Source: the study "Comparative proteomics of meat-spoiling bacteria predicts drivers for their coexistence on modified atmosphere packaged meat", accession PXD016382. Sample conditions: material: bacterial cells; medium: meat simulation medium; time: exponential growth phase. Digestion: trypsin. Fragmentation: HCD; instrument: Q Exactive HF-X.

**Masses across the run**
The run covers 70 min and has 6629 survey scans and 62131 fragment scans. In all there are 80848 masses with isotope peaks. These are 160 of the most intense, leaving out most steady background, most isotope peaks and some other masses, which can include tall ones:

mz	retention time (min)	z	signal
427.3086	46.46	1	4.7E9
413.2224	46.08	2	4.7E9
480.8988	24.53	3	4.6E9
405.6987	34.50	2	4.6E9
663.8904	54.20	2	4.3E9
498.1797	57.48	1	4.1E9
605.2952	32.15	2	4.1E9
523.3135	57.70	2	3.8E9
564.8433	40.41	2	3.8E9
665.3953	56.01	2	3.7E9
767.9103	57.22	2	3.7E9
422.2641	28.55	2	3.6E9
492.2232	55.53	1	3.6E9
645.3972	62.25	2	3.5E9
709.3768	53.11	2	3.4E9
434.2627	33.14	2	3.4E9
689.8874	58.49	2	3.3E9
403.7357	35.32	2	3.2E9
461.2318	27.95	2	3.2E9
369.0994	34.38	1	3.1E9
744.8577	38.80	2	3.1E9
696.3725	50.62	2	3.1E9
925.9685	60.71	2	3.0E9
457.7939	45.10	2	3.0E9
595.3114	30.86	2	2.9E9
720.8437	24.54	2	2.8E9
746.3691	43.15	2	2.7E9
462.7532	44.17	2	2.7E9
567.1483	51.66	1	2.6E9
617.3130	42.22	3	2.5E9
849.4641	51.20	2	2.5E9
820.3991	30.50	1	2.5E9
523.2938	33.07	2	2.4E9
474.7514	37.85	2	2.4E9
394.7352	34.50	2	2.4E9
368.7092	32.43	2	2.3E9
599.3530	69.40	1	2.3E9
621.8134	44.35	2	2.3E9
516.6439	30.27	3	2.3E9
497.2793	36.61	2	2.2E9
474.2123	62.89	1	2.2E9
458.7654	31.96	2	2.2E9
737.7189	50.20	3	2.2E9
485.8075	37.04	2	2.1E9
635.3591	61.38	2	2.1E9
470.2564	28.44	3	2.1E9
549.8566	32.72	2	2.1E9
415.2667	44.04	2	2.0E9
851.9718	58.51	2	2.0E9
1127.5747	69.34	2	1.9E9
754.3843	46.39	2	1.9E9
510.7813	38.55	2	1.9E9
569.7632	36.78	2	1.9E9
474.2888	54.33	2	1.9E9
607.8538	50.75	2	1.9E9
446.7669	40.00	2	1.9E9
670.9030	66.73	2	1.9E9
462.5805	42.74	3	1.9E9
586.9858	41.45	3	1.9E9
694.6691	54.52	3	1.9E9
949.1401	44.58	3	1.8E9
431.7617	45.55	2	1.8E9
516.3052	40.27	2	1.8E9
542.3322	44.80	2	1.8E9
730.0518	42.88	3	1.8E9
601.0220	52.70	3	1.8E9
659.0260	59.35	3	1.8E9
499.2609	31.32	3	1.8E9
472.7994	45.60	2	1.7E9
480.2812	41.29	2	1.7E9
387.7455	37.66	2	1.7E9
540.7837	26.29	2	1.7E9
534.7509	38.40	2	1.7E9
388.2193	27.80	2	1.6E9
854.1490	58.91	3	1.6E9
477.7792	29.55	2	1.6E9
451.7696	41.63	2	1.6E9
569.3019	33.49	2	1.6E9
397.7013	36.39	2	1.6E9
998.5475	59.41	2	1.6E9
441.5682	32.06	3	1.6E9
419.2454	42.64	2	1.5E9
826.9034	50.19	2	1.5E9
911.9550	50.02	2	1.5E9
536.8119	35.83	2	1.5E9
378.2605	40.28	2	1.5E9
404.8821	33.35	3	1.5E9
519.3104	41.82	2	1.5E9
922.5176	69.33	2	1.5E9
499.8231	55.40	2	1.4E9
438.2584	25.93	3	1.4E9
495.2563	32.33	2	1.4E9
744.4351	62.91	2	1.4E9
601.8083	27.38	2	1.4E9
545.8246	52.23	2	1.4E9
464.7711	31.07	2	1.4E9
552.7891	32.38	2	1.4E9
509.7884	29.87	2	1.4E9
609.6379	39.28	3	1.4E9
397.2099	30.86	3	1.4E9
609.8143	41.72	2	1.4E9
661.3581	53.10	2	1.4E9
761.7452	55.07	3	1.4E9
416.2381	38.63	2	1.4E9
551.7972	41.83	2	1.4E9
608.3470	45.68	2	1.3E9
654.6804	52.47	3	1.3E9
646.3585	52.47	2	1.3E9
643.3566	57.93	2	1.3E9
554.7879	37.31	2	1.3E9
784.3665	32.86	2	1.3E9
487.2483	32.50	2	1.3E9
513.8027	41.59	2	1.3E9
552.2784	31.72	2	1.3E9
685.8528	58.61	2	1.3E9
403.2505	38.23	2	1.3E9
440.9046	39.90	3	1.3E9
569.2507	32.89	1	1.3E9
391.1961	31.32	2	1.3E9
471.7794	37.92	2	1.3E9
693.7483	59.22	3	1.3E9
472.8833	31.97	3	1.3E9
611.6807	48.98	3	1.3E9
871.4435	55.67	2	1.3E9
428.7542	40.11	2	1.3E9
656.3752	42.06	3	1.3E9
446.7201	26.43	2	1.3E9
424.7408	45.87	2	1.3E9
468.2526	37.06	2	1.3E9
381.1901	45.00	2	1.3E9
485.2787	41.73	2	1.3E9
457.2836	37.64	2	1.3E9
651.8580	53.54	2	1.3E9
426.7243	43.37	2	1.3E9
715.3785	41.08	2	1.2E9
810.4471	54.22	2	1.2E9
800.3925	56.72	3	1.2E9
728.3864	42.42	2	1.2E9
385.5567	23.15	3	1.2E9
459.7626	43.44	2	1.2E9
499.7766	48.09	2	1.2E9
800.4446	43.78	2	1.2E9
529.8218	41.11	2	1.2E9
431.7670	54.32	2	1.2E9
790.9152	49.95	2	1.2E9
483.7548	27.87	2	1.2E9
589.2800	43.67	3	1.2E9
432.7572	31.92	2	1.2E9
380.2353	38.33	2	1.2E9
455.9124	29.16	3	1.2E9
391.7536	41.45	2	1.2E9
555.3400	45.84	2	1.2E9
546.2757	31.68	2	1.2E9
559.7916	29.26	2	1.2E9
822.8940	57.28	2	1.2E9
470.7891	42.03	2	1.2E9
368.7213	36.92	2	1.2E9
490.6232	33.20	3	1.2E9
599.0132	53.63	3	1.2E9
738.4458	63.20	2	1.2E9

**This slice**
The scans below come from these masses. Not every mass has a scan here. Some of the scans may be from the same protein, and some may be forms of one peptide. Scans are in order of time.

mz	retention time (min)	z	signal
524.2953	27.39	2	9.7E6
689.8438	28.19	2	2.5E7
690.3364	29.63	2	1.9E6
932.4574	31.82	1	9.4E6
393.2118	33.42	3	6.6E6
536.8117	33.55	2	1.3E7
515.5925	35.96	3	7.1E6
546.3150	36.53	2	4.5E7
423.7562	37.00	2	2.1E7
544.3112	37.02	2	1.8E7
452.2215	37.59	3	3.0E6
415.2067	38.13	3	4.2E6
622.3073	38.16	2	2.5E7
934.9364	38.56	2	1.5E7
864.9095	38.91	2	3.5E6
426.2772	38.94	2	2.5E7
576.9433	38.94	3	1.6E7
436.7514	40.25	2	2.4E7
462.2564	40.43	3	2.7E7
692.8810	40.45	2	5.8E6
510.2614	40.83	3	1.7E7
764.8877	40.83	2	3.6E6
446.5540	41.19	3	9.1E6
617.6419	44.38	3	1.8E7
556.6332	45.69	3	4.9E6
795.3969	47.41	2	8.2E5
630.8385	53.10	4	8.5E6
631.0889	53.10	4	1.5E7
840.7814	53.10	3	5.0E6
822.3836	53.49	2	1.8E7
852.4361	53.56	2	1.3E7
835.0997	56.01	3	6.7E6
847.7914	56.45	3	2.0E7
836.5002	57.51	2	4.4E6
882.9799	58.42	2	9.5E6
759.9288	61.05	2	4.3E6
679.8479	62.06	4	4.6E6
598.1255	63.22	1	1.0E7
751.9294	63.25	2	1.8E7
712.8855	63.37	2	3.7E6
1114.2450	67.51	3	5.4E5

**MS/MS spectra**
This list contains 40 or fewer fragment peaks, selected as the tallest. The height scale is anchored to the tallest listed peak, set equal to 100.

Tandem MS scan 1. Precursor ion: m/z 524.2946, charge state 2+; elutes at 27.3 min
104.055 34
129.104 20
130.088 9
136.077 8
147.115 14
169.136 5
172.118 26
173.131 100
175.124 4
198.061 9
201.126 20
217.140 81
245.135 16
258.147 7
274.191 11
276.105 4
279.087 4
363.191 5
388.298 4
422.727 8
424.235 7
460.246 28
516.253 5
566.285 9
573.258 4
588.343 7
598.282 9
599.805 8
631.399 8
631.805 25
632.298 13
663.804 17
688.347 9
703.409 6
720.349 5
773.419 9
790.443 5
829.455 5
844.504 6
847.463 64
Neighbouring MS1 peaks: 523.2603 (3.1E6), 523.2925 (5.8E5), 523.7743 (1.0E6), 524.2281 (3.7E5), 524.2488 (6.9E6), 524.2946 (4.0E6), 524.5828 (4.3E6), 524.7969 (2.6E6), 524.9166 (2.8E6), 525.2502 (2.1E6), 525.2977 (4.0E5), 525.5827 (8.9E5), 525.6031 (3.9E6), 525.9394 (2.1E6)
Suggested sequence: SIGSAEDLKK
Confidence: 99%
Alternative assignments: nothing close
Protein: Permease prefix domain 1-containing protein (RAK27_10015, A0AAW9K6X4)
Ions assigned:
- 129.104: y1-H2O
- 130.088: y1-NH3
- 147.115: y1
- 173.131: a2
- 201.126: b2
- 258.147: b3
- 388.298: y3
- 424.235: y8^2
- 703.409: y6
- 773.419: y7-NH3
- 790.443: y7
- 829.455: y8-H2O
- 847.463: y8

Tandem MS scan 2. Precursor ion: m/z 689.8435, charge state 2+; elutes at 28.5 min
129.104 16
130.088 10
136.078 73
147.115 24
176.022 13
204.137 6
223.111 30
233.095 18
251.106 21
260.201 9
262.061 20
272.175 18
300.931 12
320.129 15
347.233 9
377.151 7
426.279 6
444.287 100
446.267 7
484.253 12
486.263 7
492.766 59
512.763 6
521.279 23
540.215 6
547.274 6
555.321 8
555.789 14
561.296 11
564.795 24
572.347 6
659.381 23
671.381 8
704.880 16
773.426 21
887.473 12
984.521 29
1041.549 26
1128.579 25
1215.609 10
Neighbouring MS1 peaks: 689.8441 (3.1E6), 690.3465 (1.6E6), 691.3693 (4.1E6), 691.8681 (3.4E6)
Suggested sequence: YSSGPNNSQPSIK
Confidence: 99%
Alternative assignments: nothing close
Protein: tRNA uridine 5-carboxymethylaminomethyl modification enzyme MnmG (mnmG, A0AAW9JS94)
Ions assigned:
- 129.104: y1-H2O
- 130.088: y1-NH3
- 136.078: imm Y
- 147.115: y1
- 223.111: a2
- 233.095: b2-H2O
- 251.106: b2
- 260.201: y2
- 320.129: b3-H2O
- 347.233: y3
- 377.151: b4-H2O
- 426.279: y4-H2O
- 444.287: y4
- 484.253: y9-NH3^2
- 492.766: y9^2
- 512.763: y10-NH3^2
- 521.279: y10^2
- 555.321: y5-NH3
- 555.789: y11-H2O^2
- 564.795: y11^2
- 572.347: y5
- 659.381: y6
- 773.426: y7
- 887.473: y8
- 984.521: y9
- 1041.549: y10
- 1128.579: y11
- 1215.609: y12

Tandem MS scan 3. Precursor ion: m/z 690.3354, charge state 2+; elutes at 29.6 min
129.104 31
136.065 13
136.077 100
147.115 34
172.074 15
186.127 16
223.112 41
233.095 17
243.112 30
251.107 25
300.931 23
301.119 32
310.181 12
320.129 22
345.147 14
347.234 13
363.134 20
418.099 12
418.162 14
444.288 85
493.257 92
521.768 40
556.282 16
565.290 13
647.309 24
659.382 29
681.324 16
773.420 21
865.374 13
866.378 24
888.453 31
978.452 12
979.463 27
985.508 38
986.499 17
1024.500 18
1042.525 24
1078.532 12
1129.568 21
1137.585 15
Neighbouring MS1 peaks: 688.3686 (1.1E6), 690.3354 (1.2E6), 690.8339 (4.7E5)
Relative to scan 2, the neutral mass is about 0.98 Da heavier. Shared peaks include scan 2's b2, y1, y3, y4, y6 and y7. Moved by the same mass, divided by the ion's charge: scan 2's y8 to 888.453, y9 to 985.508, y9^2 to 493.257, y10 to 1042.525, y10^2 to 521.768.
Suggested sequence: YSSGPN[Deamidated]NSQPSIK
Confidence: 85%
Alternative assignments: YSSGPNN[Deamidated]SQPSIK [10%]
These differ only in where the modification sits.
Protein: tRNA uridine 5-carboxymethylaminomethyl modification enzyme MnmG (mnmG, A0AAW9JS94)
Ions assigned for the first candidate:
- 129.104: y1-H2O
- 136.077: imm Y
- 147.115: y1
- 223.112: a2
- 233.095: b2-H2O
- 251.107: b2
- 320.129: b3-H2O
- 347.234: y3
- 444.288: y4
- 493.257: y9^2
- 521.768: y10^2
- 556.282: y11-H2O^2
- 565.290: y11^2
- 659.382: y6
- 681.324: prec-H2O^2
- 773.420: y7
- 888.453: y8
- 985.508: y9
- 1042.525: y10
- 1129.568: y11

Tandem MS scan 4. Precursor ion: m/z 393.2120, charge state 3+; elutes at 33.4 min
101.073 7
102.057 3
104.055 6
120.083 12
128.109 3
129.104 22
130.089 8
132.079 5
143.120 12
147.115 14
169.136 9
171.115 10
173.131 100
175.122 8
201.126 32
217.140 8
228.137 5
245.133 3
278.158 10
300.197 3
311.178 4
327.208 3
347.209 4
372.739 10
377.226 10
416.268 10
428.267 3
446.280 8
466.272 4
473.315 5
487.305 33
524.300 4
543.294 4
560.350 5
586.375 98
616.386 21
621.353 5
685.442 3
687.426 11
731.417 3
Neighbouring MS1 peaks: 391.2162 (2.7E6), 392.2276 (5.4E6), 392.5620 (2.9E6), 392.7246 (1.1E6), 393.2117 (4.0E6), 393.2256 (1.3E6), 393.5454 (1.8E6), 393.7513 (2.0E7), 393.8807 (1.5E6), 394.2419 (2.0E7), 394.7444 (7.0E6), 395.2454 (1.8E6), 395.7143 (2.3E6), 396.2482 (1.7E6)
Suggested sequence: NQGKEPFVMK
Confidence: 90%
Alternative assignments: nothing close
Protein: tRNA uridine 5-carboxymethylaminomethyl modification enzyme MnmG (mnmG, A0AAW9JS94)
Ions assigned:
- 101.073: imm Q
- 102.057: imm E
- 104.055: imm M
- 120.083: imm F
- 129.104: y1-H2O
- 130.089: y1-NH3
- 147.115: y1
- 278.158: y2
- 311.178: y5^2
- 377.226: y3
- 524.300: y4
- 621.353: y5

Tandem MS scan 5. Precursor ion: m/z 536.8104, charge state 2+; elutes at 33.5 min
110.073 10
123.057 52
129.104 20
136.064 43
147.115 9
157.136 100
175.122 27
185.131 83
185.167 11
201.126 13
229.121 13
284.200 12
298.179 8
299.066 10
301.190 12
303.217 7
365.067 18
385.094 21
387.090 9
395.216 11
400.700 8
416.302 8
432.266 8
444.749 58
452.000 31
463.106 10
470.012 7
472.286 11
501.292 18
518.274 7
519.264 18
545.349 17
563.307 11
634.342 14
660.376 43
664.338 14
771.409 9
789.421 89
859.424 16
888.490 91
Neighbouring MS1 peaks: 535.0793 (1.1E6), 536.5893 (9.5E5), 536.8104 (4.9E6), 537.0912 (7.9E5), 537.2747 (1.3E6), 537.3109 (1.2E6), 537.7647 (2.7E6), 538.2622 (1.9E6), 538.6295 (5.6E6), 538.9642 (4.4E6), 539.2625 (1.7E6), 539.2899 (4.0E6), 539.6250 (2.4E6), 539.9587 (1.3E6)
Suggested sequence: ALVEDEIKR
Confidence: 99%
Alternative assignments: nothing close
Protein: tRNA uridine 5-carboxymethylaminomethyl modification enzyme MnmG (mnmG, A0AAW9JS94)
Ions assigned:
- 157.136: a2
- 175.122: y1
- 185.131: b2
- 201.126: internal VE-CO
- 229.121: internal VE
- 284.200: b3
- 303.217: y2
- 395.216: y6^2
- 416.302: y3
- 444.749: y7^2
- 501.292: y8^2
- 545.349: y4
- 660.376: y5
- 771.409: y6-H2O
- 789.421: y6
- 888.490: y7

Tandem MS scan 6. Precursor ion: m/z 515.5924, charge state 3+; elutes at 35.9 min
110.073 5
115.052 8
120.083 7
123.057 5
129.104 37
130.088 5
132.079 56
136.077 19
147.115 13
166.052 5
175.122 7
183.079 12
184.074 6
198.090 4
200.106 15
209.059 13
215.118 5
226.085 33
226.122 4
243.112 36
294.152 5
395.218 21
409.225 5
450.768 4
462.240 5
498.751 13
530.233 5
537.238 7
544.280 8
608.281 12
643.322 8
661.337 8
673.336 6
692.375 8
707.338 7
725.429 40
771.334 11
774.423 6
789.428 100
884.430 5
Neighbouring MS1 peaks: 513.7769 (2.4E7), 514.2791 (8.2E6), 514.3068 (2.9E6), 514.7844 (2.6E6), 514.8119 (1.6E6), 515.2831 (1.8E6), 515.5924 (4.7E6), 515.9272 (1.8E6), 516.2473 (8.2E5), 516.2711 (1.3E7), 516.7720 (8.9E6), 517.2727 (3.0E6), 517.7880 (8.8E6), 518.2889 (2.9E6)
Suggested sequence: AQADKFLYANEM[Oxidation]K
Confidence: 99%
Alternative assignments: nothing close
Protein: tRNA uridine 5-carboxymethylaminomethyl modification enzyme MnmG (mnmG, A0AAW9JS94)
Ions assigned:
- 120.083: imm F
- 129.104: y1-H2O
- 130.088: y1-NH3
- 136.077: imm Y
- 147.115: y1
- 183.079: b2-NH3
- 200.106: b2
- 294.152: y2
- 462.240: internal ADKF
- 537.238: y4
- 544.280: y5-CH4SO
- 608.281: y5
- 643.322: b6-H2O
- 661.337: b6
- 673.336: y11^2
- 774.423: b7
- 884.430: y7

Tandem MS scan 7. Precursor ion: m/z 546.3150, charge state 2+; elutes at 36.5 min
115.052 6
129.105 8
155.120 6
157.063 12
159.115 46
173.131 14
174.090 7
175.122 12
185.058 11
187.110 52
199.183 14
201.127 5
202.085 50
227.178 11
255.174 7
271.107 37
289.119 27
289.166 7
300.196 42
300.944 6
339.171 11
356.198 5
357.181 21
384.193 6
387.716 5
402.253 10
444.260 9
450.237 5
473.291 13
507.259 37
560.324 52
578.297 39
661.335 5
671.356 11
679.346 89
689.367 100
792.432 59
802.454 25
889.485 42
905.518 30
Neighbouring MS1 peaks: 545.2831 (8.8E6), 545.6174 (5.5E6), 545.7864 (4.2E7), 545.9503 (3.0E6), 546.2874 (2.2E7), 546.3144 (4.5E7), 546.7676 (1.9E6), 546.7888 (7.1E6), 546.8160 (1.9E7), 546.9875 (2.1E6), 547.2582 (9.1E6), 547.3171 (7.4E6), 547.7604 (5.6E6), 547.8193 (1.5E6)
Suggested sequence: SVILTAGTSSR
Confidence: 99%
Alternative assignments: nothing close
Protein: tRNA uridine 5-carboxymethylaminomethyl modification enzyme MnmG (mnmG, A0AAW9JS94)
Ions assigned:
- 159.115: a2
- 175.122: y1
- 187.110: b2
- 199.183: internal IL-CO
- 227.178: internal IL
- 300.196: b3
- 387.716: y8-H2O^2
- 444.260: y9-H2O^2
- 450.237: y4
- 507.259: y5
- 578.297: y6
- 661.335: y7-H2O
- 679.346: y7
- 792.432: y8
- 905.518: y9

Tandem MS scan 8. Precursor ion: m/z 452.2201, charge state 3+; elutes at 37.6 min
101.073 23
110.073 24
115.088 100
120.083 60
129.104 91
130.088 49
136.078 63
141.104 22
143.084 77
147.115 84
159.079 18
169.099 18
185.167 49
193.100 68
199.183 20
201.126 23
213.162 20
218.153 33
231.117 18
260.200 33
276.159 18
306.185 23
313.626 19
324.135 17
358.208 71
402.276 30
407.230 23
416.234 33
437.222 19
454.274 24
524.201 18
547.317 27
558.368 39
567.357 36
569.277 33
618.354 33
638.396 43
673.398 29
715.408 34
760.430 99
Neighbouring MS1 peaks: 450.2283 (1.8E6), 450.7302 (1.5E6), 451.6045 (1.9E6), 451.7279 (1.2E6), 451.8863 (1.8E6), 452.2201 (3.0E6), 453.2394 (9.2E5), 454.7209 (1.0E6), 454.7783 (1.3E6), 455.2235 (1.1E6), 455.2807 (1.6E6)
Suggested sequence: unidentified

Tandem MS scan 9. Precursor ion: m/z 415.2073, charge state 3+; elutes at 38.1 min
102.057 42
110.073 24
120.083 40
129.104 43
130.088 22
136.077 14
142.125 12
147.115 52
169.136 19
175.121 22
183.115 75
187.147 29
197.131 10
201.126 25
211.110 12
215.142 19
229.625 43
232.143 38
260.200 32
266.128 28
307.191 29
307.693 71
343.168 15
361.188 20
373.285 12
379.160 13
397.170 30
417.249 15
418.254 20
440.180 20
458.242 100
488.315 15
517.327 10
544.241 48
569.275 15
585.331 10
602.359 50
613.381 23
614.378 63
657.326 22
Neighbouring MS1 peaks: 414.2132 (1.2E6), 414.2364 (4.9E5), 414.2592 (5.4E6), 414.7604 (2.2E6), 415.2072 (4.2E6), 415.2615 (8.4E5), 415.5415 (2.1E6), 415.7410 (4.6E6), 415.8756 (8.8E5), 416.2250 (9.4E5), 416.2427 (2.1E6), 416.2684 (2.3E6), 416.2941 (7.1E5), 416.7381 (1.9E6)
Suggested sequence: HQMFLEPEGR
Confidence: 99%
Alternative assignments: nothing close
Protein: tRNA uridine 5-carboxymethylaminomethyl modification enzyme MnmG (mnmG, A0AAW9JS94)
Ions assigned:
- 102.057: imm E
- 110.073: imm H
- 120.083: imm F
- 175.121: y1
- 229.625: y4^2
- 232.143: y2
- 266.128: b2
- 361.188: y3
- 379.160: b3-H2O
- 397.170: b3
- 458.242: y4
- 544.241: b4
- 569.275: y5-H2O
- 657.326: b5
Likely also present: EVNDILK, 2+, precursor 415.74. Ions: y1 147.115, y2 260.200, b3 343.168, y3 373.285, y4 488.315, y5 602.359

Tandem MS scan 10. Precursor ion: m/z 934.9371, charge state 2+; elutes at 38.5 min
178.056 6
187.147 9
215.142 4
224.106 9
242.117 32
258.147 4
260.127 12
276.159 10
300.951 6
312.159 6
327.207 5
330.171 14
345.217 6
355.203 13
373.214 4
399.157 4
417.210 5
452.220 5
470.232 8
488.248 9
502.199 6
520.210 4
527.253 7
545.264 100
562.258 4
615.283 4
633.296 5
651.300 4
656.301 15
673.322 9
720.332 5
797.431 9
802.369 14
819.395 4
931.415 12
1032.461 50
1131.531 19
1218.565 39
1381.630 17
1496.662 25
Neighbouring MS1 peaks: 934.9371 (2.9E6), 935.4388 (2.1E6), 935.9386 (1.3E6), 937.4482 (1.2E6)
Suggested sequence: ASTIDYSVTEEQPGDEK
Confidence: 99%
Alternative assignments: nothing close
Protein: tRNA uridine 5-carboxymethylaminomethyl modification enzyme MnmG (mnmG, A0AAW9JS94)
Ions assigned:
- 187.147: internal TI-CO
- 215.142: internal TI
- 242.117: b3-H2O
- 258.147: y2-H2O
- 260.127: b3
- 276.159: y2
- 312.159: internal TID-H2O
- 330.171: internal TID
- 345.217: a4
- 355.203: b4-H2O
- 373.214: b4
- 399.157: internal PGDE
- 470.232: b5-H2O
- 527.253: y5-H2O
- 545.264: y5
- 633.296: b6-H2O
- 656.301: y6-NH3
- 673.322: y6
- 720.332: b7-H2O
- 802.369: y7
- 819.395: b8-H2O
- 931.415: y8
- 1032.461: y9
- 1131.531: y10
- 1218.565: y11
- 1381.630: y12
- 1496.662: y13

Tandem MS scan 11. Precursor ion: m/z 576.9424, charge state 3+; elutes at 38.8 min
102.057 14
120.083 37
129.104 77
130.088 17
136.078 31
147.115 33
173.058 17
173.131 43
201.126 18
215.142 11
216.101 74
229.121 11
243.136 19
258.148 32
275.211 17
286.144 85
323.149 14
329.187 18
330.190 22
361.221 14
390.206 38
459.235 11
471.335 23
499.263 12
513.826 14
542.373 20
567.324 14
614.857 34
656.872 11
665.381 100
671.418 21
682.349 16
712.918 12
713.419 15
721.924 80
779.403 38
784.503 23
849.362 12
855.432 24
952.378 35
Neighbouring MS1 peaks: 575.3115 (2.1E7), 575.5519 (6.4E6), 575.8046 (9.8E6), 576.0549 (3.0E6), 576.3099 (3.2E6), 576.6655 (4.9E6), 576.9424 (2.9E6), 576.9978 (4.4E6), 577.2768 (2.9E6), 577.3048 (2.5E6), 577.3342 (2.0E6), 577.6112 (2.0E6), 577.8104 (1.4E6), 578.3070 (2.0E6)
Suggested sequence: ANHFSYETPDSAYVK
Confidence: 90%
Alternative assignments: nothing close
Protein: tRNA uridine 5-carboxymethylaminomethyl modification enzyme MnmG (mnmG, A0AAW9JS94)
Ions assigned:
- 102.057: imm E
- 120.083: imm F
- 129.104: y1-H2O
- 130.088: y1-NH3
- 136.078: imm Y
- 147.115: y1
- 323.149: b3
- 390.206: y7^2
- 567.324: y5
- 682.349: y6
- 779.403: y7
- 849.362: b7
Likely also present: DGLLTSDNKIEAPVKK, 3+, precursor 576.67. Ions: b2 173.058, y2 275.211, b3 286.144, y4 471.335, y5 542.373, y6 671.418, y7 784.503

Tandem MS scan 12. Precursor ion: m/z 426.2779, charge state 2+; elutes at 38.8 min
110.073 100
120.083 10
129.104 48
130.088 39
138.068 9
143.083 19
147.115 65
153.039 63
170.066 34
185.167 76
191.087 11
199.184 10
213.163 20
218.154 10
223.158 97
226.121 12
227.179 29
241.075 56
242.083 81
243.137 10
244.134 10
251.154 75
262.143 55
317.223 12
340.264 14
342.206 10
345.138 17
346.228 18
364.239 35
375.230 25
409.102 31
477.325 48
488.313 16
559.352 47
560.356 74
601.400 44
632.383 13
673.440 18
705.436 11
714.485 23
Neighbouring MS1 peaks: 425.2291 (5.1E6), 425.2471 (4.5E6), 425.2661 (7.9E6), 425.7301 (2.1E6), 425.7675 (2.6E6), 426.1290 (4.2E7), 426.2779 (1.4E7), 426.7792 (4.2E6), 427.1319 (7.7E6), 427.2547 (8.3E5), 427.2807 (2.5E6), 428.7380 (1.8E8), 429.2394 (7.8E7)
Suggested sequence: HIILIDK
Confidence: 99%
Alternative assignments: nothing close
Protein: Ribosomal RNA small subunit methyltransferase G (rsmG, A0AAW9JVH6)
Ions assigned:
- 110.073: imm H
- 129.104: y1-H2O
- 130.088: y1-NH3
- 147.115: y1
- 199.184: internal II-CO
- 223.158: a2
- 227.179: internal II
- 244.134: y2-H2O
- 251.154: b2
- 262.143: y2
- 340.264: internal IIL
- 342.206: internal LID
- 346.228: b3-H2O
- 364.239: b3
- 375.230: y3
- 477.325: b4
- 488.313: y4
- 601.400: y5
- 705.436: b6
- 714.485: y6

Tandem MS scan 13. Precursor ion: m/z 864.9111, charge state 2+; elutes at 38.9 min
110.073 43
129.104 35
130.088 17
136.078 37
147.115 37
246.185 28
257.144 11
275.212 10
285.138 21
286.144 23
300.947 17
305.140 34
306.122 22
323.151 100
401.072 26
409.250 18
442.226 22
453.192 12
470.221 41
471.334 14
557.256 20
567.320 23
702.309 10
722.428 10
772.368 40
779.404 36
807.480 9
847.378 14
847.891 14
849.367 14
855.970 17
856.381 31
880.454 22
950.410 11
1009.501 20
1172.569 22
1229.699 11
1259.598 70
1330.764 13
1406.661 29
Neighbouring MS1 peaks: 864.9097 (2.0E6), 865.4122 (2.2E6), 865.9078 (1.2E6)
The same neutral mass as scan 11, in a different charge state and at about the same time. The peaks in common include that scan's b3, b7, y1, y5 and y7.
Suggested sequence: ANHFSYETPDSAYVK
Confidence: 99%
Alternative assignments: nothing close
Protein: tRNA uridine 5-carboxymethylaminomethyl modification enzyme MnmG (mnmG, A0AAW9JS94)
Ions assigned:
- 110.073: imm H
- 129.104: y1-H2O
- 130.088: y1-NH3
- 136.078: imm Y
- 147.115: y1
- 246.185: y2
- 257.144: internal HF-CO
- 285.138: internal HF
- 305.140: b3-H2O
- 306.122: b3-NH3
- 323.151: b3
- 409.250: y3
- 442.226: a4
- 453.192: b4-NH3
- 470.221: b4
- 557.256: b5
- 567.320: y5
- 702.309: b6-H2O
- 772.368: y13^2
- 779.404: y7
- 849.367: b7
- 880.454: y8
- 950.410: b8
- 1009.501: y9
- 1172.569: y10
- 1259.598: y11
- 1406.661: y12

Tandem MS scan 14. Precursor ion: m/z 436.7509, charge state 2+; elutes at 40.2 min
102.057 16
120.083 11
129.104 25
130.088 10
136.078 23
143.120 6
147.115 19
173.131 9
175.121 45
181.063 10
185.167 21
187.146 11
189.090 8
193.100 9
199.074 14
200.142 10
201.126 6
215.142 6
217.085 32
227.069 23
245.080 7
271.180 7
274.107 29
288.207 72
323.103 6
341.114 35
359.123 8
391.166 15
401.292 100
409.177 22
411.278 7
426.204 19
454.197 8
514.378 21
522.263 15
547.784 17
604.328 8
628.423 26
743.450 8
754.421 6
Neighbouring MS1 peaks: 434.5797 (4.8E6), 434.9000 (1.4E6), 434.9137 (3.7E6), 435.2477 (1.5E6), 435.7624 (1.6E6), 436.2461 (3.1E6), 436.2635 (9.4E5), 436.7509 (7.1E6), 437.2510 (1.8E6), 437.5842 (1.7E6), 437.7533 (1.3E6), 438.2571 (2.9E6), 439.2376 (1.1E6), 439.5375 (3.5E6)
Suggested sequence: EDNIILR
Confidence: 99%
Alternative assignments: nothing close
Protein: tRNA uridine 5-carboxymethylaminomethyl modification enzyme MnmG (mnmG, A0AAW9JS94)
Ions assigned:
- 102.057: a1
- 175.121: y1
- 217.085: a2
- 227.069: b2-H2O
- 245.080: b2
- 271.180: y2-NH3
- 288.207: y2
- 341.114: b3-H2O
- 359.123: b3
- 401.292: y3
- 454.197: b4-H2O
- 514.378: y4
- 628.423: y5
- 743.450: y6

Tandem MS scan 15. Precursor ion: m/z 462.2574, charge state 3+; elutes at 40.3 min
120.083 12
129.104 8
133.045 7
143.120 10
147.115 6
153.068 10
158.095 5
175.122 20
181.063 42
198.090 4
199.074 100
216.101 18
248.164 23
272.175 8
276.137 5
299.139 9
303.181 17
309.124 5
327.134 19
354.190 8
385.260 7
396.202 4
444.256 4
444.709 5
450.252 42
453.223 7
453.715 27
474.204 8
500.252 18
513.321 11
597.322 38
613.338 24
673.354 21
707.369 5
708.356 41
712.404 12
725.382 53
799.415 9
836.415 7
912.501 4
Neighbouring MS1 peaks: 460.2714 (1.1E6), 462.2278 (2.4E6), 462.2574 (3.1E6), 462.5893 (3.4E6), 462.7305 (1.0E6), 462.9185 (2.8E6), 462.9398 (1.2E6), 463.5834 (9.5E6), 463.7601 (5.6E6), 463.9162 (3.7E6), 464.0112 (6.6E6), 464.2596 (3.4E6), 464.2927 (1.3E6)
Suggested sequence: VREDIVC[Carbamidomethyl]QLPR
Confidence: 99%
Alternative assignments: nothing close
Protein: Ribosomal RNA small subunit methyltransferase G (rsmG, A0AAW9JVH6)
Ions assigned:
- 120.083: b2-NH3^2
- 133.045: imm C(cam)
- 158.095: y1-NH3
- 175.122: y1
- 272.175: y2
- 385.260: y3
- 500.252: b4
- 513.321: y4
- 613.338: b5
- 673.354: y5
- 712.404: b6

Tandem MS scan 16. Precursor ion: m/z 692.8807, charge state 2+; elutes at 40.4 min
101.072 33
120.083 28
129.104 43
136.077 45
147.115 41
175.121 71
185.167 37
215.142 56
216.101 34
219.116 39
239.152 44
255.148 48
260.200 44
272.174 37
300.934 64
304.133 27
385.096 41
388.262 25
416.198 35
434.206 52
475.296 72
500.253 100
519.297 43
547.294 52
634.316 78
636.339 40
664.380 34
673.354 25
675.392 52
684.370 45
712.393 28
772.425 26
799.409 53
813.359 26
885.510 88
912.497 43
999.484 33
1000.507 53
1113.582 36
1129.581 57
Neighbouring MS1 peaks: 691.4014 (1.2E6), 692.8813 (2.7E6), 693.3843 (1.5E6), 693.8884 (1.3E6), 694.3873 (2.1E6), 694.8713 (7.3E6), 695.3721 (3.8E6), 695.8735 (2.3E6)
The same neutral mass as scan 15, in a different charge state and at about the same time. The peaks in common include scan 15's b4, y1, y2 and y5.
Suggested sequence: VREDIVC[Carbamidomethyl]QLPR
Confidence: 99%
Alternative assignments: nothing close
Protein: Ribosomal RNA small subunit methyltransferase G (rsmG, A0AAW9JVH6)
Ions assigned:
- 101.072: imm Q
- 175.121: y1
- 239.152: b2-NH3
- 255.148: y2-NH3
- 272.174: y2
- 500.253: b4
- 673.354: y5
- 684.370: prec-NH3^2
- 772.425: y6
- 885.510: y7
- 1000.507: b8
- 1113.582: b9
- 1129.581: y9

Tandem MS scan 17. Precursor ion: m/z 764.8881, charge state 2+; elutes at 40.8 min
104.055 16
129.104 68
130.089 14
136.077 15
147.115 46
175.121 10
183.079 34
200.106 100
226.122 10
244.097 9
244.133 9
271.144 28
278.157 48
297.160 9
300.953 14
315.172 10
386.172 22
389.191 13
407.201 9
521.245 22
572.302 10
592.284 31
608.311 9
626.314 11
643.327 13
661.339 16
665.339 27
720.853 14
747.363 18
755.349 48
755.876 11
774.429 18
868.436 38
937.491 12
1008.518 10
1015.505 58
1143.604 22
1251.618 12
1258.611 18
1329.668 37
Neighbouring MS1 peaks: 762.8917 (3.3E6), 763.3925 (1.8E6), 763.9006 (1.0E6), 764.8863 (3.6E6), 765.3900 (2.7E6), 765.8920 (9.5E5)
Compared with scan 6, this peptide measures about 15.99 Da lighter. Shared peaks include scan 6's b2, b6, b7 and y1. Shifted by that mass, divided by the ion's charge: that scan's y2 to 278.157, y4 to 521.245, y5 to 592.284, y7 to 868.436, y11^2 to 665.339.
Suggested sequence: AQADKFLYANEMK
Confidence: 99%
Alternative assignments: nothing close
Protein: tRNA uridine 5-carboxymethylaminomethyl modification enzyme MnmG (mnmG, A0AAW9JS94)
Ions assigned:
- 104.055: imm M
- 129.104: y1-H2O
- 130.089: y1-NH3
- 136.077: imm Y
- 147.115: y1
- 183.079: b2-NH3
- 200.106: b2
- 244.097: internal NE
- 244.133: internal DK
- 271.144: b3
- 278.157: y2
- 315.172: internal ADK
- 386.172: b4
- 389.191: y3-H2O
- 407.201: y3
- 521.245: y4
- 572.302: y9^2
- 592.284: y5
- 626.314: b11^2
- 643.327: b6-H2O
- 661.339: b6
- 665.339: y11^2
- 720.853: y12-NH3^2
- 755.349: y6
- 755.876: prec-H2O^2
- 774.429: b7
- 868.436: y7
- 937.491: b8
- 1015.505: y8
- 1143.604: y9
- 1251.618: b11
- 1329.668: y11

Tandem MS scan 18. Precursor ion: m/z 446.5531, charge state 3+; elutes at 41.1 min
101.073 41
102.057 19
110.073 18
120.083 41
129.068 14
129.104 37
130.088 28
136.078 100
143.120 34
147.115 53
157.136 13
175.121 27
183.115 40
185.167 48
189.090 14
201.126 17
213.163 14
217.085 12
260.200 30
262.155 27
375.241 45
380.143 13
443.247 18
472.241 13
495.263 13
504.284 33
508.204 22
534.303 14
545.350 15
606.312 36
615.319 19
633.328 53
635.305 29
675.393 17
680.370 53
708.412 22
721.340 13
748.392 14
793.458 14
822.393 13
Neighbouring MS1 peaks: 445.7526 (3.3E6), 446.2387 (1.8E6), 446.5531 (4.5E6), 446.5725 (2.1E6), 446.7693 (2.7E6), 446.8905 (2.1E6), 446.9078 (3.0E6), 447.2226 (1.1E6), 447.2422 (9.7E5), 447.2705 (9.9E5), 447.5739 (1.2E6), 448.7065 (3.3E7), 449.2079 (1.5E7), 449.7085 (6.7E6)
Suggested sequence: QMHQFDQYLK
Confidence: 60%
Alternative assignments: nothing close
Protein: Ribosomal RNA small subunit methyltransferase G (rsmG, A0AAW9JVH6), if the peptide is right
Ions assigned:
- 101.073: a1
- 110.073: imm H
- 120.083: imm F
- 130.088: y1-NH3
- 136.078: imm Y
- 147.115: y1
- 260.200: y2
- 380.143: b3-NH3
- 508.204: b4-NH3

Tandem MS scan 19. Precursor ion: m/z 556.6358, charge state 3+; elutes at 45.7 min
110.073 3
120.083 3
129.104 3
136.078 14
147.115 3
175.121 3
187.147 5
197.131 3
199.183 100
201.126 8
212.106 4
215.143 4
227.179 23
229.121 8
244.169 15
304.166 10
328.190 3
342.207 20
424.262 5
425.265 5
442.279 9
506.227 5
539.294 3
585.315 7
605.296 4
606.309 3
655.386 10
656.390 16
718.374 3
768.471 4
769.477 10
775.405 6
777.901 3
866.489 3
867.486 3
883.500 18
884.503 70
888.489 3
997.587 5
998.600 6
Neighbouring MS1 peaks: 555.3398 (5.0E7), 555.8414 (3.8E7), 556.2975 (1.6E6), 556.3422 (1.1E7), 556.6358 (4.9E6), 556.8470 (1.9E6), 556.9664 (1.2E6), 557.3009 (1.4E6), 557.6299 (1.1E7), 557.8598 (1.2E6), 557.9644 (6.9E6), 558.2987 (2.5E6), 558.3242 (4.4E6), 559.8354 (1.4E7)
Suggested sequence: LTEIGHEIGLVSDER
Confidence: 90%
Alternative assignments: nothing close
Protein: tRNA uridine 5-carboxymethylaminomethyl modification enzyme MnmG (mnmG, A0AAW9JS94)
Ions assigned:
- 110.073: imm H
- 175.121: y1
- 187.147: a2
- 197.131: b2-H2O
- 215.143: b2
- 304.166: y2
- 506.227: y4
- 605.296: y5
- 606.309: y11^2
- 775.405: y7
- 777.901: y14^2
- 888.489: y8
Likely also present: LIDIVNPTPK, 2+, precursor 555.34. Ions: y1 147.115, b2 227.179, y2 244.169, b3 342.207, y6 655.386, y7 768.471, y8 883.500

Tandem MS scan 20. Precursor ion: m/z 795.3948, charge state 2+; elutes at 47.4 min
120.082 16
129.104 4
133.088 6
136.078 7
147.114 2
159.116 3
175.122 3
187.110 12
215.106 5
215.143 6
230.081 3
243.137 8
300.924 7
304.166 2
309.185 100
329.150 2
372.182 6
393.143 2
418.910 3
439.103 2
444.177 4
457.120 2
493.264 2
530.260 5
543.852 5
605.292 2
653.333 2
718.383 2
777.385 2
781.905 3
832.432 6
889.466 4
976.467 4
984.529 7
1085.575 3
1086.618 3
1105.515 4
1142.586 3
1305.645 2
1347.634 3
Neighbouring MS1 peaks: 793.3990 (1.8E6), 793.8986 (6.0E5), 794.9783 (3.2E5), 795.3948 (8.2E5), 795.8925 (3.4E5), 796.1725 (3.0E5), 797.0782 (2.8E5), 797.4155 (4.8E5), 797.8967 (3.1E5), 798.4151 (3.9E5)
Suggested sequence: ELELMEPTELEEK
Confidence: 90%
Alternative assignments: nothing close
Protein: Permease prefix domain 1-containing protein (RAK27_10015, A0AAW9K6X4)
Ions assigned:
- 129.104: y1-H2O
- 147.114: y1
- 215.143: a2
- 243.137: b2
- 372.182: b3
- 1105.515: y9
- 1347.634: y11

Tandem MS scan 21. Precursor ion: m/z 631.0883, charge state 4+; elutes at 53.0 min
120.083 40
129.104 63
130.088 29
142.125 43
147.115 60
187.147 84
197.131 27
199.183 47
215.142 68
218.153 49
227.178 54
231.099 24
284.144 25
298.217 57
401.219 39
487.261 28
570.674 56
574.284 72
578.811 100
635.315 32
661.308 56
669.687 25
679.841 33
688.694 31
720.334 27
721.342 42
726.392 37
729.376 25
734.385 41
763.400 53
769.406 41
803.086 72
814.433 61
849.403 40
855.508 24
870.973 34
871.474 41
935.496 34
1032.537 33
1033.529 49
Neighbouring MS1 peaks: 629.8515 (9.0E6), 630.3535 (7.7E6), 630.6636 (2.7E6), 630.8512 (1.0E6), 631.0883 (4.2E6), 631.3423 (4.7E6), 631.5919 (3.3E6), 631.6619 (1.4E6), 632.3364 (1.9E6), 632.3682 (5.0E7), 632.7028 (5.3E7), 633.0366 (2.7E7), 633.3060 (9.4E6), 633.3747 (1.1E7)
Suggested sequence: LTEIGHEIGLVSDERYETFLAK at M+1
Confidence: 99%
Alternative assignments: nothing close
Protein: tRNA uridine 5-carboxymethylaminomethyl modification enzyme MnmG (mnmG, A0AAW9JS94)
Ions assigned:
- 120.083: imm F
- 129.104: y1-H2O
- 130.088: y1-NH3
- 147.115: y1
- 187.147: a2
- 197.131: b2-H2O
- 215.142: b2
- 218.153: y2
- 231.099: internal TE
- 578.811: y9^2
- 669.687: y17^3
- 679.841: y11^2
- 688.694: y18^3
- 726.392: y19^3
- 729.376: y12^2
- 769.406: y20^3
- 803.086: y21^3
- 814.433: y14^2
- 870.973: y15^2
- 871.474: y7
- 935.496: y16^2
- 1032.537: y18^2

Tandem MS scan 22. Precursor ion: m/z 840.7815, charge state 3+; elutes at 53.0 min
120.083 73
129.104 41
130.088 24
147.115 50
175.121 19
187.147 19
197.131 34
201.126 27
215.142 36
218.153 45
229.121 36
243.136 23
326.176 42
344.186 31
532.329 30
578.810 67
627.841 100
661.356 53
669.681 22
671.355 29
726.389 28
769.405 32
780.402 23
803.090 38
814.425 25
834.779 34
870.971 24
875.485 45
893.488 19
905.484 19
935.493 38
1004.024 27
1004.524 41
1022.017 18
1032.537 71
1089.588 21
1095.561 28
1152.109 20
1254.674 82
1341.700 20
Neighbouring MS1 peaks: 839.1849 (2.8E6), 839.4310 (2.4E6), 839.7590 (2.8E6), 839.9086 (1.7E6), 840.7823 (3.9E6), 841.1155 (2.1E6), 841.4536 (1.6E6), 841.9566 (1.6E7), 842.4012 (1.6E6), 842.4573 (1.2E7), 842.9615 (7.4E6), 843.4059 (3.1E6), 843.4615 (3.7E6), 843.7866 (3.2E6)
Suggested sequence: LTEIGHEIGLVSDERYETFLAK
Confidence: 99%
Alternative assignments: nothing close
Protein: tRNA uridine 5-carboxymethylaminomethyl modification enzyme MnmG (mnmG, A0AAW9JS94)
Ions assigned:
- 120.083: imm F
- 129.104: y1-H2O
- 130.088: y1-NH3
- 147.115: y1
- 187.147: a2
- 197.131: b2-H2O
- 201.126: y2-NH3
- 215.142: b2
- 218.153: y2
- 243.136: internal EI
- 326.176: b6^2
- 344.186: b3
- 578.810: y9^2
- 726.389: y19^3
- 769.405: y20^3
- 780.402: b7
- 803.090: y21^3
- 814.425: y14^2
- 834.779: prec-H2O^3
- 870.971: y15^2
- 875.485: b8-H2O
- 893.488: b8
- 935.493: y16^2
- 1004.024: y17^2
- 1004.524: y17^2 M+1
- 1022.017: b18^2
- 1032.537: y18^2
- 1095.561: b19^2
- 1152.109: b20^2

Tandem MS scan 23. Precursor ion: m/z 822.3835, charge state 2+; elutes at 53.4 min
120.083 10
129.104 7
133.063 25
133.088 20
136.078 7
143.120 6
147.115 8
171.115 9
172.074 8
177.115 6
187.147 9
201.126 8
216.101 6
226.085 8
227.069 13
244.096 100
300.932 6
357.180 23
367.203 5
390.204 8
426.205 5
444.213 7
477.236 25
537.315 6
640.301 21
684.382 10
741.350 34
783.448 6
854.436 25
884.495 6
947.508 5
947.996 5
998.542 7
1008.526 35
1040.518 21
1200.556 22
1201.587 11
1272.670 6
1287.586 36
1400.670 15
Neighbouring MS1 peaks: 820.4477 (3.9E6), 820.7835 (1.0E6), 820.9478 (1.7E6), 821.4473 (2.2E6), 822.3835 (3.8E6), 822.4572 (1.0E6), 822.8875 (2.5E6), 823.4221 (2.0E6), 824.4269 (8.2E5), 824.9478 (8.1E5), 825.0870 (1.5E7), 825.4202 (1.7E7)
Suggested sequence: DQLSC[Carbamidomethyl]WLTYSNEK
Confidence: 99%
Alternative assignments: nothing close
Protein: tRNA uridine 5-carboxymethylaminomethyl modification enzyme MnmG (mnmG, A0AAW9JS94)
Ions assigned:
- 129.104: y1-H2O
- 136.078: imm Y
- 147.115: y1
- 201.126: internal LS
- 216.101: a2
- 226.085: b2-H2O
- 227.069: b2-NH3
- 244.096: b2
- 357.180: b3
- 390.204: y3
- 426.205: b4-H2O
- 444.213: b4
- 477.236: y4
- 640.301: y5
- 741.350: y6
- 854.436: y7
- 1040.518: y8
- 1200.556: y9
- 1287.586: y10
- 1400.670: y11

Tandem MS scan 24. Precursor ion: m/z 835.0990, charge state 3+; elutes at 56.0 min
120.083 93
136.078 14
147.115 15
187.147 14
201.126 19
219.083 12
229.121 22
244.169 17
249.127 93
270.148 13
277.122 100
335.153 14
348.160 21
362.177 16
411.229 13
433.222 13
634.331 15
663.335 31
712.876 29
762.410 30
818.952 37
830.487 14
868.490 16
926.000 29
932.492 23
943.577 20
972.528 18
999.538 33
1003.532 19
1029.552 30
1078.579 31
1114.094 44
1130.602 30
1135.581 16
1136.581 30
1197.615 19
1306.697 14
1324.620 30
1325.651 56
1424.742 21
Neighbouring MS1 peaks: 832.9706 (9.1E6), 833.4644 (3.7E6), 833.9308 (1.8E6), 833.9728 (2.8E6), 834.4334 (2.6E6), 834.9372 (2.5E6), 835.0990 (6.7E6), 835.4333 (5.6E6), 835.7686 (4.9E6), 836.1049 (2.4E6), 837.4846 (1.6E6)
Suggested sequence: FEAGTFDVIVVGAGHAGSEAALASAR
Confidence: 90%
Alternative assignments: nothing close
Protein: tRNA uridine 5-carboxymethylaminomethyl modification enzyme MnmG (mnmG, A0AAW9JS94)
Ions assigned:
- 120.083: imm F
- 249.127: a2
- 277.122: b2
- 348.160: b3
- 362.177: internal FDV
- 663.335: y15^2
- 712.876: y16^2
- 762.410: y17^2
- 818.952: y18^2
- 868.490: y19^2
- 926.000: y20^2
- 932.492: y10
- 999.538: y21^2
- 1003.532: y11
- 1078.579: y23^2
- 1114.094: y24^2
- 1197.615: y13
- 1306.697: b13
- 1424.742: y16

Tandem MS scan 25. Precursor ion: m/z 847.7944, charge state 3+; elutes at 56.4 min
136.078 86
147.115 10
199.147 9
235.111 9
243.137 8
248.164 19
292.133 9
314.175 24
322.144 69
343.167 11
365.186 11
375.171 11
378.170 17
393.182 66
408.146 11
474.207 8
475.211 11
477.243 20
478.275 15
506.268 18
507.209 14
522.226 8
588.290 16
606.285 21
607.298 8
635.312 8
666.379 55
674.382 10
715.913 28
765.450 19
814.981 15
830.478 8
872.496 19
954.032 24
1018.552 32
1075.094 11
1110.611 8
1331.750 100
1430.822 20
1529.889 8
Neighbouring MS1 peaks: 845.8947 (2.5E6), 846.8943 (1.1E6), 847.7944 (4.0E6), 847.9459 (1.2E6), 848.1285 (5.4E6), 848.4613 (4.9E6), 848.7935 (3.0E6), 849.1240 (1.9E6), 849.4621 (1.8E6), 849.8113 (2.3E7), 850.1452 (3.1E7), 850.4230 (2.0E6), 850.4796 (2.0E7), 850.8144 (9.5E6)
Suggested sequence: TGYAIEYDVVVPYQLRPSLETK
Confidence: 99%
Alternative assignments: nothing close
Protein: tRNA uridine 5-carboxymethylaminomethyl modification enzyme MnmG (mnmG, A0AAW9JS94)
Ions assigned:
- 136.078: imm Y
- 147.115: y1
- 199.147: internal VV
- 235.111: internal YA
- 243.137: internal IE
- 248.164: y2
- 292.133: internal YQ
- 314.175: internal AIE
- 322.144: b3
- 365.186: a4
- 375.171: b4-H2O
- 378.170: internal YDV
- 393.182: b4
- 408.146: internal EYD
- 477.243: internal YAIE
- 478.275: a5
- 506.268: b5
- 635.312: b6
- 666.379: y11^2
- 674.382: y6
- 715.913: y12^2
- 765.450: y13^2
- 814.981: y14^2
- 830.478: y7
- 872.496: y15^2
- 954.032: y16^2
- 1018.552: y17^2
- 1075.094: y18^2
- 1110.611: y19^2
- 1331.750: y11
- 1430.822: y12
- 1529.889: y13

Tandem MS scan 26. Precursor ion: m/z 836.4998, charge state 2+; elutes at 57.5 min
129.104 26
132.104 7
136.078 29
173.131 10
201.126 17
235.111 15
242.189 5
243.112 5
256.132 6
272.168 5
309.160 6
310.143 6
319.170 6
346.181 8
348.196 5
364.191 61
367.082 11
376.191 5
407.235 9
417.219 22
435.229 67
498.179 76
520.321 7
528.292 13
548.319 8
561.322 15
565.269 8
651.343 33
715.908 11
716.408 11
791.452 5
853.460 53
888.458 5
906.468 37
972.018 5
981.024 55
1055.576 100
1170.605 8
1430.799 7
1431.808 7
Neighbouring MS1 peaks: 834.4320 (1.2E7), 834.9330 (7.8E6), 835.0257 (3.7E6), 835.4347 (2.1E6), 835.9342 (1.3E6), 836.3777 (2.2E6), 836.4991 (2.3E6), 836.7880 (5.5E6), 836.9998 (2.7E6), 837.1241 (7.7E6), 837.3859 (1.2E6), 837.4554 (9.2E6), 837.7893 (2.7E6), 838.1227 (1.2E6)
Suggested sequence: LKPTAELQAFLVDVK
Confidence: 60%
Alternative assignments: nothing close
Protein: tRNA uridine 5-carboxymethylaminomethyl modification enzyme MnmG (mnmG, A0AAW9JS94), if the peptide is right
Ions assigned:
- 242.189: b2
- 715.908: y13^2
- 716.408: y13^2 M+1
- 791.452: y7
- 1430.799: y13
- 1431.808: y13 M+1

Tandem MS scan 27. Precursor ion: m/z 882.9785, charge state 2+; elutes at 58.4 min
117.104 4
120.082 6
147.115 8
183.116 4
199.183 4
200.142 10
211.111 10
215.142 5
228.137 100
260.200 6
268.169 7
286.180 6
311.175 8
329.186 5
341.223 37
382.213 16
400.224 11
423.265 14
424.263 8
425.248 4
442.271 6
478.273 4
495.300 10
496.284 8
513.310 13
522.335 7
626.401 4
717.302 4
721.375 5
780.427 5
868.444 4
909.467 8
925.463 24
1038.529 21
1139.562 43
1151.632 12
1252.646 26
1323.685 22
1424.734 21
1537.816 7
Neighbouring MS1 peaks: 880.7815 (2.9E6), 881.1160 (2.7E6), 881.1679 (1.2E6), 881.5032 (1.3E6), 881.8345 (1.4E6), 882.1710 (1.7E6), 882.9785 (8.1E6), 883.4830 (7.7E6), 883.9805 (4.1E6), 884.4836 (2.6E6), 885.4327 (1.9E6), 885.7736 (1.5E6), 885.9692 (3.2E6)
Suggested sequence: INLTAITEEEEVYLK
Confidence: 99%
Alternative assignments: nothing close
Protein: Ribosomal RNA small subunit methyltransferase G (rsmG, A0AAW9JVH6)
Ions assigned:
- 147.115: y1
- 200.142: a2
- 211.111: b2-NH3
- 215.142: internal LT
- 228.137: b2
- 260.200: y2
- 268.169: internal LTA-H2O
- 286.180: internal LTA
- 311.175: internal NLT-H2O
- 329.186: internal NLT
- 341.223: b3
- 400.224: internal NLTA
- 423.265: y3
- 424.263: b4-H2O
- 425.248: b4-NH3
- 442.271: b4
- 495.300: b5-H2O
- 496.284: b5-NH3
- 513.310: b5
- 522.335: y4
- 626.401: b6
- 780.427: y6
- 909.467: y7
- 1139.562: y9
- 1252.646: y10
- 1323.685: y11
- 1424.734: y12
- 1537.816: y13

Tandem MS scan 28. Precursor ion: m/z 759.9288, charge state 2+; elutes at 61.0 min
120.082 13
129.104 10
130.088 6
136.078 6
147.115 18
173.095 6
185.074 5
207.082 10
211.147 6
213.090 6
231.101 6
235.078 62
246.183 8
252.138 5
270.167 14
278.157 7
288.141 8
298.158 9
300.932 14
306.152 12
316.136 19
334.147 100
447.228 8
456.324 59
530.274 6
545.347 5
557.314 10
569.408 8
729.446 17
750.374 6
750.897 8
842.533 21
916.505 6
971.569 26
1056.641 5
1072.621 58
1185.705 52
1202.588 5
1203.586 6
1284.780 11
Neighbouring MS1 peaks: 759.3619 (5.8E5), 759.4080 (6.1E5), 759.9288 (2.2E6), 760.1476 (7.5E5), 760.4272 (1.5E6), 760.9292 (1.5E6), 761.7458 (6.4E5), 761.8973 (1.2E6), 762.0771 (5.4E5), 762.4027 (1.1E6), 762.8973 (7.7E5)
Suggested sequence: M[Oxidation]SVLTELC[Carbamidomethyl]LPLVK
Confidence: 99%
Alternative assignments: nothing close
Protein: Ribosomal RNA small subunit methyltransferase G (rsmG, A0AAW9JVH6)
Ions assigned:
- 129.104: y1-H2O
- 130.088: y1-NH3
- 147.115: y1
- 207.082: a2
- 211.147: internal LP
- 213.090: internal TE-H2O
- 231.101: internal TE
- 235.078: b2
- 246.183: y2
- 306.152: a3
- 316.136: b3-H2O
- 334.147: b3
- 447.228: b4
- 456.324: y4
- 530.274: b5-H2O
- 569.408: y5
- 729.446: y6
- 842.533: y7
- 971.569: y8
- 1072.621: y9
- 1185.705: y10
- 1284.780: y11

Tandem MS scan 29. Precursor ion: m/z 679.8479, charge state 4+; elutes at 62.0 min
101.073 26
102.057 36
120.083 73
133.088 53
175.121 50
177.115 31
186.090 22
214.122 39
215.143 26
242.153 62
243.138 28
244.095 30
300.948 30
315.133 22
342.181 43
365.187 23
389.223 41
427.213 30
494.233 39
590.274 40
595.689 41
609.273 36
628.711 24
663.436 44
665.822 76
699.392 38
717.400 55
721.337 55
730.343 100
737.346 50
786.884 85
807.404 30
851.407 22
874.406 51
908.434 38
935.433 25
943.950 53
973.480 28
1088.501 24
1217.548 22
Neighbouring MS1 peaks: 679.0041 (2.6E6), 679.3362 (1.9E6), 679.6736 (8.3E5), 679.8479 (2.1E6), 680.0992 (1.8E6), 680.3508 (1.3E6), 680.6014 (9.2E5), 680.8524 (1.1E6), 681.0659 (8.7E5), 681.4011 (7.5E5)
Suggested sequence: IQFLNTLANELELEDVHFYHDR
Confidence: 99%
Alternative assignments: nothing close
Protein: Ribosomal RNA small subunit methyltransferase G (rsmG, A0AAW9JVH6)
Ions assigned:
- 101.073: imm Q
- 102.057: imm E
- 120.083: imm F
- 175.121: y1
- 186.090: internal AN
- 215.143: internal TL
- 242.153: b2
- 243.138: internal EL
- 244.095: internal NE
- 315.133: internal ANE
- 389.223: b3
- 427.213: y3
- 590.274: y4
- 609.273: y9^2
- 665.822: y10^2
- 699.392: b6-H2O
- 717.400: b6
- 721.337: y11-H2O^2
- 730.343: y11^2
- 737.346: y5
- 786.884: y12^2
- 851.407: y13^2
- 874.406: y6
- 908.434: y14^2
- 935.433: y15-NH3^2
- 943.950: y15^2
- 973.480: y7
- 1088.501: y8
- 1217.548: y9

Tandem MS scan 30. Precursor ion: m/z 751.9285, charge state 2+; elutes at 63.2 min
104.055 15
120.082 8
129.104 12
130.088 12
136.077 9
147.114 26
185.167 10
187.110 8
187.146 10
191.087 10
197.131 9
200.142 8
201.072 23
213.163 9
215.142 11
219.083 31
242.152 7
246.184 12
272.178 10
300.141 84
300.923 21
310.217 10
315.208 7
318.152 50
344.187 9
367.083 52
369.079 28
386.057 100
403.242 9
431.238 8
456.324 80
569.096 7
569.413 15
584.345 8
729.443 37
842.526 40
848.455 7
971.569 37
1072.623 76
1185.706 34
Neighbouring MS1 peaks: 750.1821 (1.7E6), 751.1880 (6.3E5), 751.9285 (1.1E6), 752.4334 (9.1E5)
Relative to scan 28, this peptide measures about 16.00 Da lighter. The peaks in common include that scan's y2, y4, y5, y6, y7, y8, y9 and y10. Moved by the same mass: scan 28's b2 to 219.083, b3 to 318.152, b4 to 431.238.
Suggested sequence: MSVLTELC[Carbamidomethyl]LPLVK
Confidence: 99%
Alternative assignments: nothing close
Protein: Ribosomal RNA small subunit methyltransferase G (rsmG, A0AAW9JVH6)
Ions assigned:
- 104.055: imm M
- 129.104: y1-H2O
- 130.088: y1-NH3
- 147.114: y1
- 185.167: internal VL-CO
- 187.110: internal SV
- 187.146: internal LT-CO
- 191.087: a2
- 197.131: internal LT-H2O
- 201.072: b2-H2O
- 213.163: internal VL
- 215.142: internal LT
- 219.083: b2
- 246.184: y2
- 300.141: b3-H2O
- 310.217: internal PLV
- 318.152: b3
- 344.187: internal LTE
- 403.242: a4
- 431.238: b4
- 456.324: y4
- 569.413: y5
- 729.443: y6
- 842.526: y7
- 971.569: y8
- 1072.623: y9
- 1185.706: y10

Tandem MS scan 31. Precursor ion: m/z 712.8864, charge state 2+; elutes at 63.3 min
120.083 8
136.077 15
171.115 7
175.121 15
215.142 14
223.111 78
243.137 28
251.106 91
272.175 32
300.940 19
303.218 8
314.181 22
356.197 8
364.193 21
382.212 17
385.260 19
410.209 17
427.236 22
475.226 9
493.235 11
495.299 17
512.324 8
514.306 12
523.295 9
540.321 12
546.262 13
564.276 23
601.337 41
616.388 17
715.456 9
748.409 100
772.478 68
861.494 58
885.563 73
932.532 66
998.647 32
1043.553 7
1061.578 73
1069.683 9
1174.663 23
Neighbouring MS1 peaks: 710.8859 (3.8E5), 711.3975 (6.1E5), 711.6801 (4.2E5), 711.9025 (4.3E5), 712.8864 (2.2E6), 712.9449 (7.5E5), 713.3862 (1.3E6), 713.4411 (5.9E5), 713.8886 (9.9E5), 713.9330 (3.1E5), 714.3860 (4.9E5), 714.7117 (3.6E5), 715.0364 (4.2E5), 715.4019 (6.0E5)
Suggested sequence: SYIEAIFSELPR
Confidence: 99%
Alternative assignments: nothing close
Protein: Permease prefix domain 1-containing protein (RAK27_10015, A0AAW9K6X4)
Ions assigned:
- 120.083: imm F
- 136.077: imm Y
- 175.121: y1
- 215.142: internal IE-CO
- 223.111: a2
- 243.137: internal IE
- 251.106: b2
- 272.175: y2
- 364.193: b3
- 385.260: y3
- 475.226: b4-H2O
- 493.235: b4
- 514.306: y4
- 546.262: b5-H2O
- 564.276: b5
- 601.337: y5
- 748.409: y6
- 861.494: y7
- 932.532: y8
- 1061.578: y9
- 1174.663: y10
Likely also present: LGANAILGVSIAVAR, 2+, precursor 712.94. Ions: b2 171.115, b4 356.197, b5 427.236, b6 540.321, y6 616.388, y7 715.456, y8 772.478, y9 885.563, y10 998.647, y11 1069.683

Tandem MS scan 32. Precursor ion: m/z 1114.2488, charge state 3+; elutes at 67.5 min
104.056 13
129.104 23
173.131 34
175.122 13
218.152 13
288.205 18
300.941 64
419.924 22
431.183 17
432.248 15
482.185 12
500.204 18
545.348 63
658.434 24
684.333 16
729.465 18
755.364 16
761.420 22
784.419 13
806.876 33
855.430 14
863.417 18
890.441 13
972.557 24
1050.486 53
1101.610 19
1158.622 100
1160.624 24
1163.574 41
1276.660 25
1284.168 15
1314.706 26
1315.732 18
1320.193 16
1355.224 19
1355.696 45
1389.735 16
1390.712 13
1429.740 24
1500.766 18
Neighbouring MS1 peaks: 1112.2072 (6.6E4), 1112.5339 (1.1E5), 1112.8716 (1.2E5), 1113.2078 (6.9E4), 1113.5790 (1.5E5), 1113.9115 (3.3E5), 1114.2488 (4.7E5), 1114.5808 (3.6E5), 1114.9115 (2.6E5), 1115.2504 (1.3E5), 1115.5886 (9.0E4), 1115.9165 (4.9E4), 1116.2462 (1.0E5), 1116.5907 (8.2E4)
Suggested sequence: LTMLENMTEKYEELLADGVGENEAIGTVIR at M+2
Confidence: 90%
Alternative assignments: nothing close
Protein: Permease prefix domain 1-containing protein (RAK27_10015, A0AAW9K6X4)
Ions assigned:
- 104.056: imm M
- 175.122: y1
- 288.205: y2
- 545.348: y5
- 658.434: y6
- 684.333: b6-H2O
- 729.465: y7
- 806.876: b13^2
- 863.417: b14^2
- 972.557: y9
- 1101.610: y10
- 1158.622: y11
- 1314.706: y13
- 1429.740: y14
- 1500.766: y15
Likely also present: SIDDSIAALNSGVTDKYSLLILC[Carbamidomethyl]ESIEDVAK, 3+, precursor 1113.90. Ions: y2 218.152, b4 431.183, y4 432.248, y9 1050.486, y10 1163.574, y11 1276.660, y12 1389.735

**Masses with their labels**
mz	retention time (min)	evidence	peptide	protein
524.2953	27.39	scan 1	SIGSAEDLKK	Permease prefix domain 1-containing protein (A0AAW9K6X4)
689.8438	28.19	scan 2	YSSGPNNSQPSIK	mnmG
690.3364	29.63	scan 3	YSSGPN[Deamidated]NSQPSIK (site uncertain)	mnmG
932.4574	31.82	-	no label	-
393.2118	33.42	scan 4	NQGKEPFVMK	mnmG
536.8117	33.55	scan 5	ALVEDEIKR	mnmG
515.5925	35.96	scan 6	AQADKFLYANEM[Oxidation]K	mnmG
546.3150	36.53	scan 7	SVILTAGTSSR	mnmG
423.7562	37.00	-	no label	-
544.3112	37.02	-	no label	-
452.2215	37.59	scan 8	no label	-
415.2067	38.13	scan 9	HQMFLEPEGR	mnmG
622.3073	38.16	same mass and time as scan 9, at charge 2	HQMFLEPEGR	mnmG
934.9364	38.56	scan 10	ASTIDYSVTEEQPGDEK	mnmG
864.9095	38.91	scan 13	ANHFSYETPDSAYVK	mnmG
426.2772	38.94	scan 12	HIILIDK	rsmG
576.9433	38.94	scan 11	ANHFSYETPDSAYVK	mnmG
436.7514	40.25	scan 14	EDNIILR	mnmG
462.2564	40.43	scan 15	VREDIVC[Carbamidomethyl]QLPR	rsmG
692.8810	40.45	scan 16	VREDIVC[Carbamidomethyl]QLPR	rsmG
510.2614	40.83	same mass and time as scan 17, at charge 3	AQADKFLYANEMK	mnmG
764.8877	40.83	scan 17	AQADKFLYANEMK	mnmG
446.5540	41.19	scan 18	QMHQFDQYLK (uncertain)	rsmG, if the peptide is right
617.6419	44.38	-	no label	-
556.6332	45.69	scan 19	LTEIGHEIGLVSDER	mnmG
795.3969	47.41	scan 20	ELELMEPTELEEK	Permease prefix domain 1-containing protein (A0AAW9K6X4)
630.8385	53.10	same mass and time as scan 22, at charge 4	LTEIGHEIGLVSDERYETFLAK	mnmG
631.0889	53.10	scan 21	LTEIGHEIGLVSDERYETFLAK at M+1	mnmG
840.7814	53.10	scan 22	LTEIGHEIGLVSDERYETFLAK	mnmG
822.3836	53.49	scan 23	DQLSC[Carbamidomethyl]WLTYSNEK	mnmG
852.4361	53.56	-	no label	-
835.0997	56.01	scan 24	FEAGTFDVIVVGAGHAGSEAALASAR	mnmG
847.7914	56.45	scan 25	TGYAIEYDVVVPYQLRPSLETK	mnmG
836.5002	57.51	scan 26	LKPTAELQAFLVDVK (uncertain)	mnmG, if the peptide is right
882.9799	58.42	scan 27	INLTAITEEEEVYLK	rsmG
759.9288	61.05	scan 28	M[Oxidation]SVLTELC[Carbamidomethyl]LPLVK	rsmG
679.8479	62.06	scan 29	IQFLNTLANELELEDVHFYHDR	rsmG
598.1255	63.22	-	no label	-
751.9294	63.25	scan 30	MSVLTELC[Carbamidomethyl]LPLVK	rsmG
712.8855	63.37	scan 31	SYIEAIFSELPR	Permease prefix domain 1-containing protein (A0AAW9K6X4)
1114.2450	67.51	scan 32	LTMLENMTEKYEELLADGVGENEAIGTVIR at M+2	Permease prefix domain 1-containing protein (A0AAW9K6X4)

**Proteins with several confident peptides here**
- Scans 1, 20, 31 and 32: 4 peptides of Permease prefix domain 1-containing protein (RAK27_10015, A0AAW9K6X4). These scans cover residues 6-17 and 26-78 of its 215 residues.
- Scans 2, 3, 4, 5, 6, 7, 9, 10, 11, 13, 14, 17, 19, 21, 22, 23, 24 and 25: 14 peptides of tRNA uridine 5-carboxymethylaminomethyl modification enzyme MnmG (mnmG, A0AAW9JS94). These scans cover residues 4-29, 99-111, 117-123, 152-162, 172-184, 209-253, 296-305, 342-363, 398-407, 451-472 and 474-482 of its 632 residues. Scan 26 may belong here too.
- Scans 12, 15, 16, 27, 28, 29 and 30: 5 peptides of Ribosomal RNA small subunit methyltransferase G (rsmG, A0AAW9JVH6). These scans cover residues 39-53, 107-128, 153-165, 196-206 and 212-218 of its 238 residues. Scan 18 may belong here too.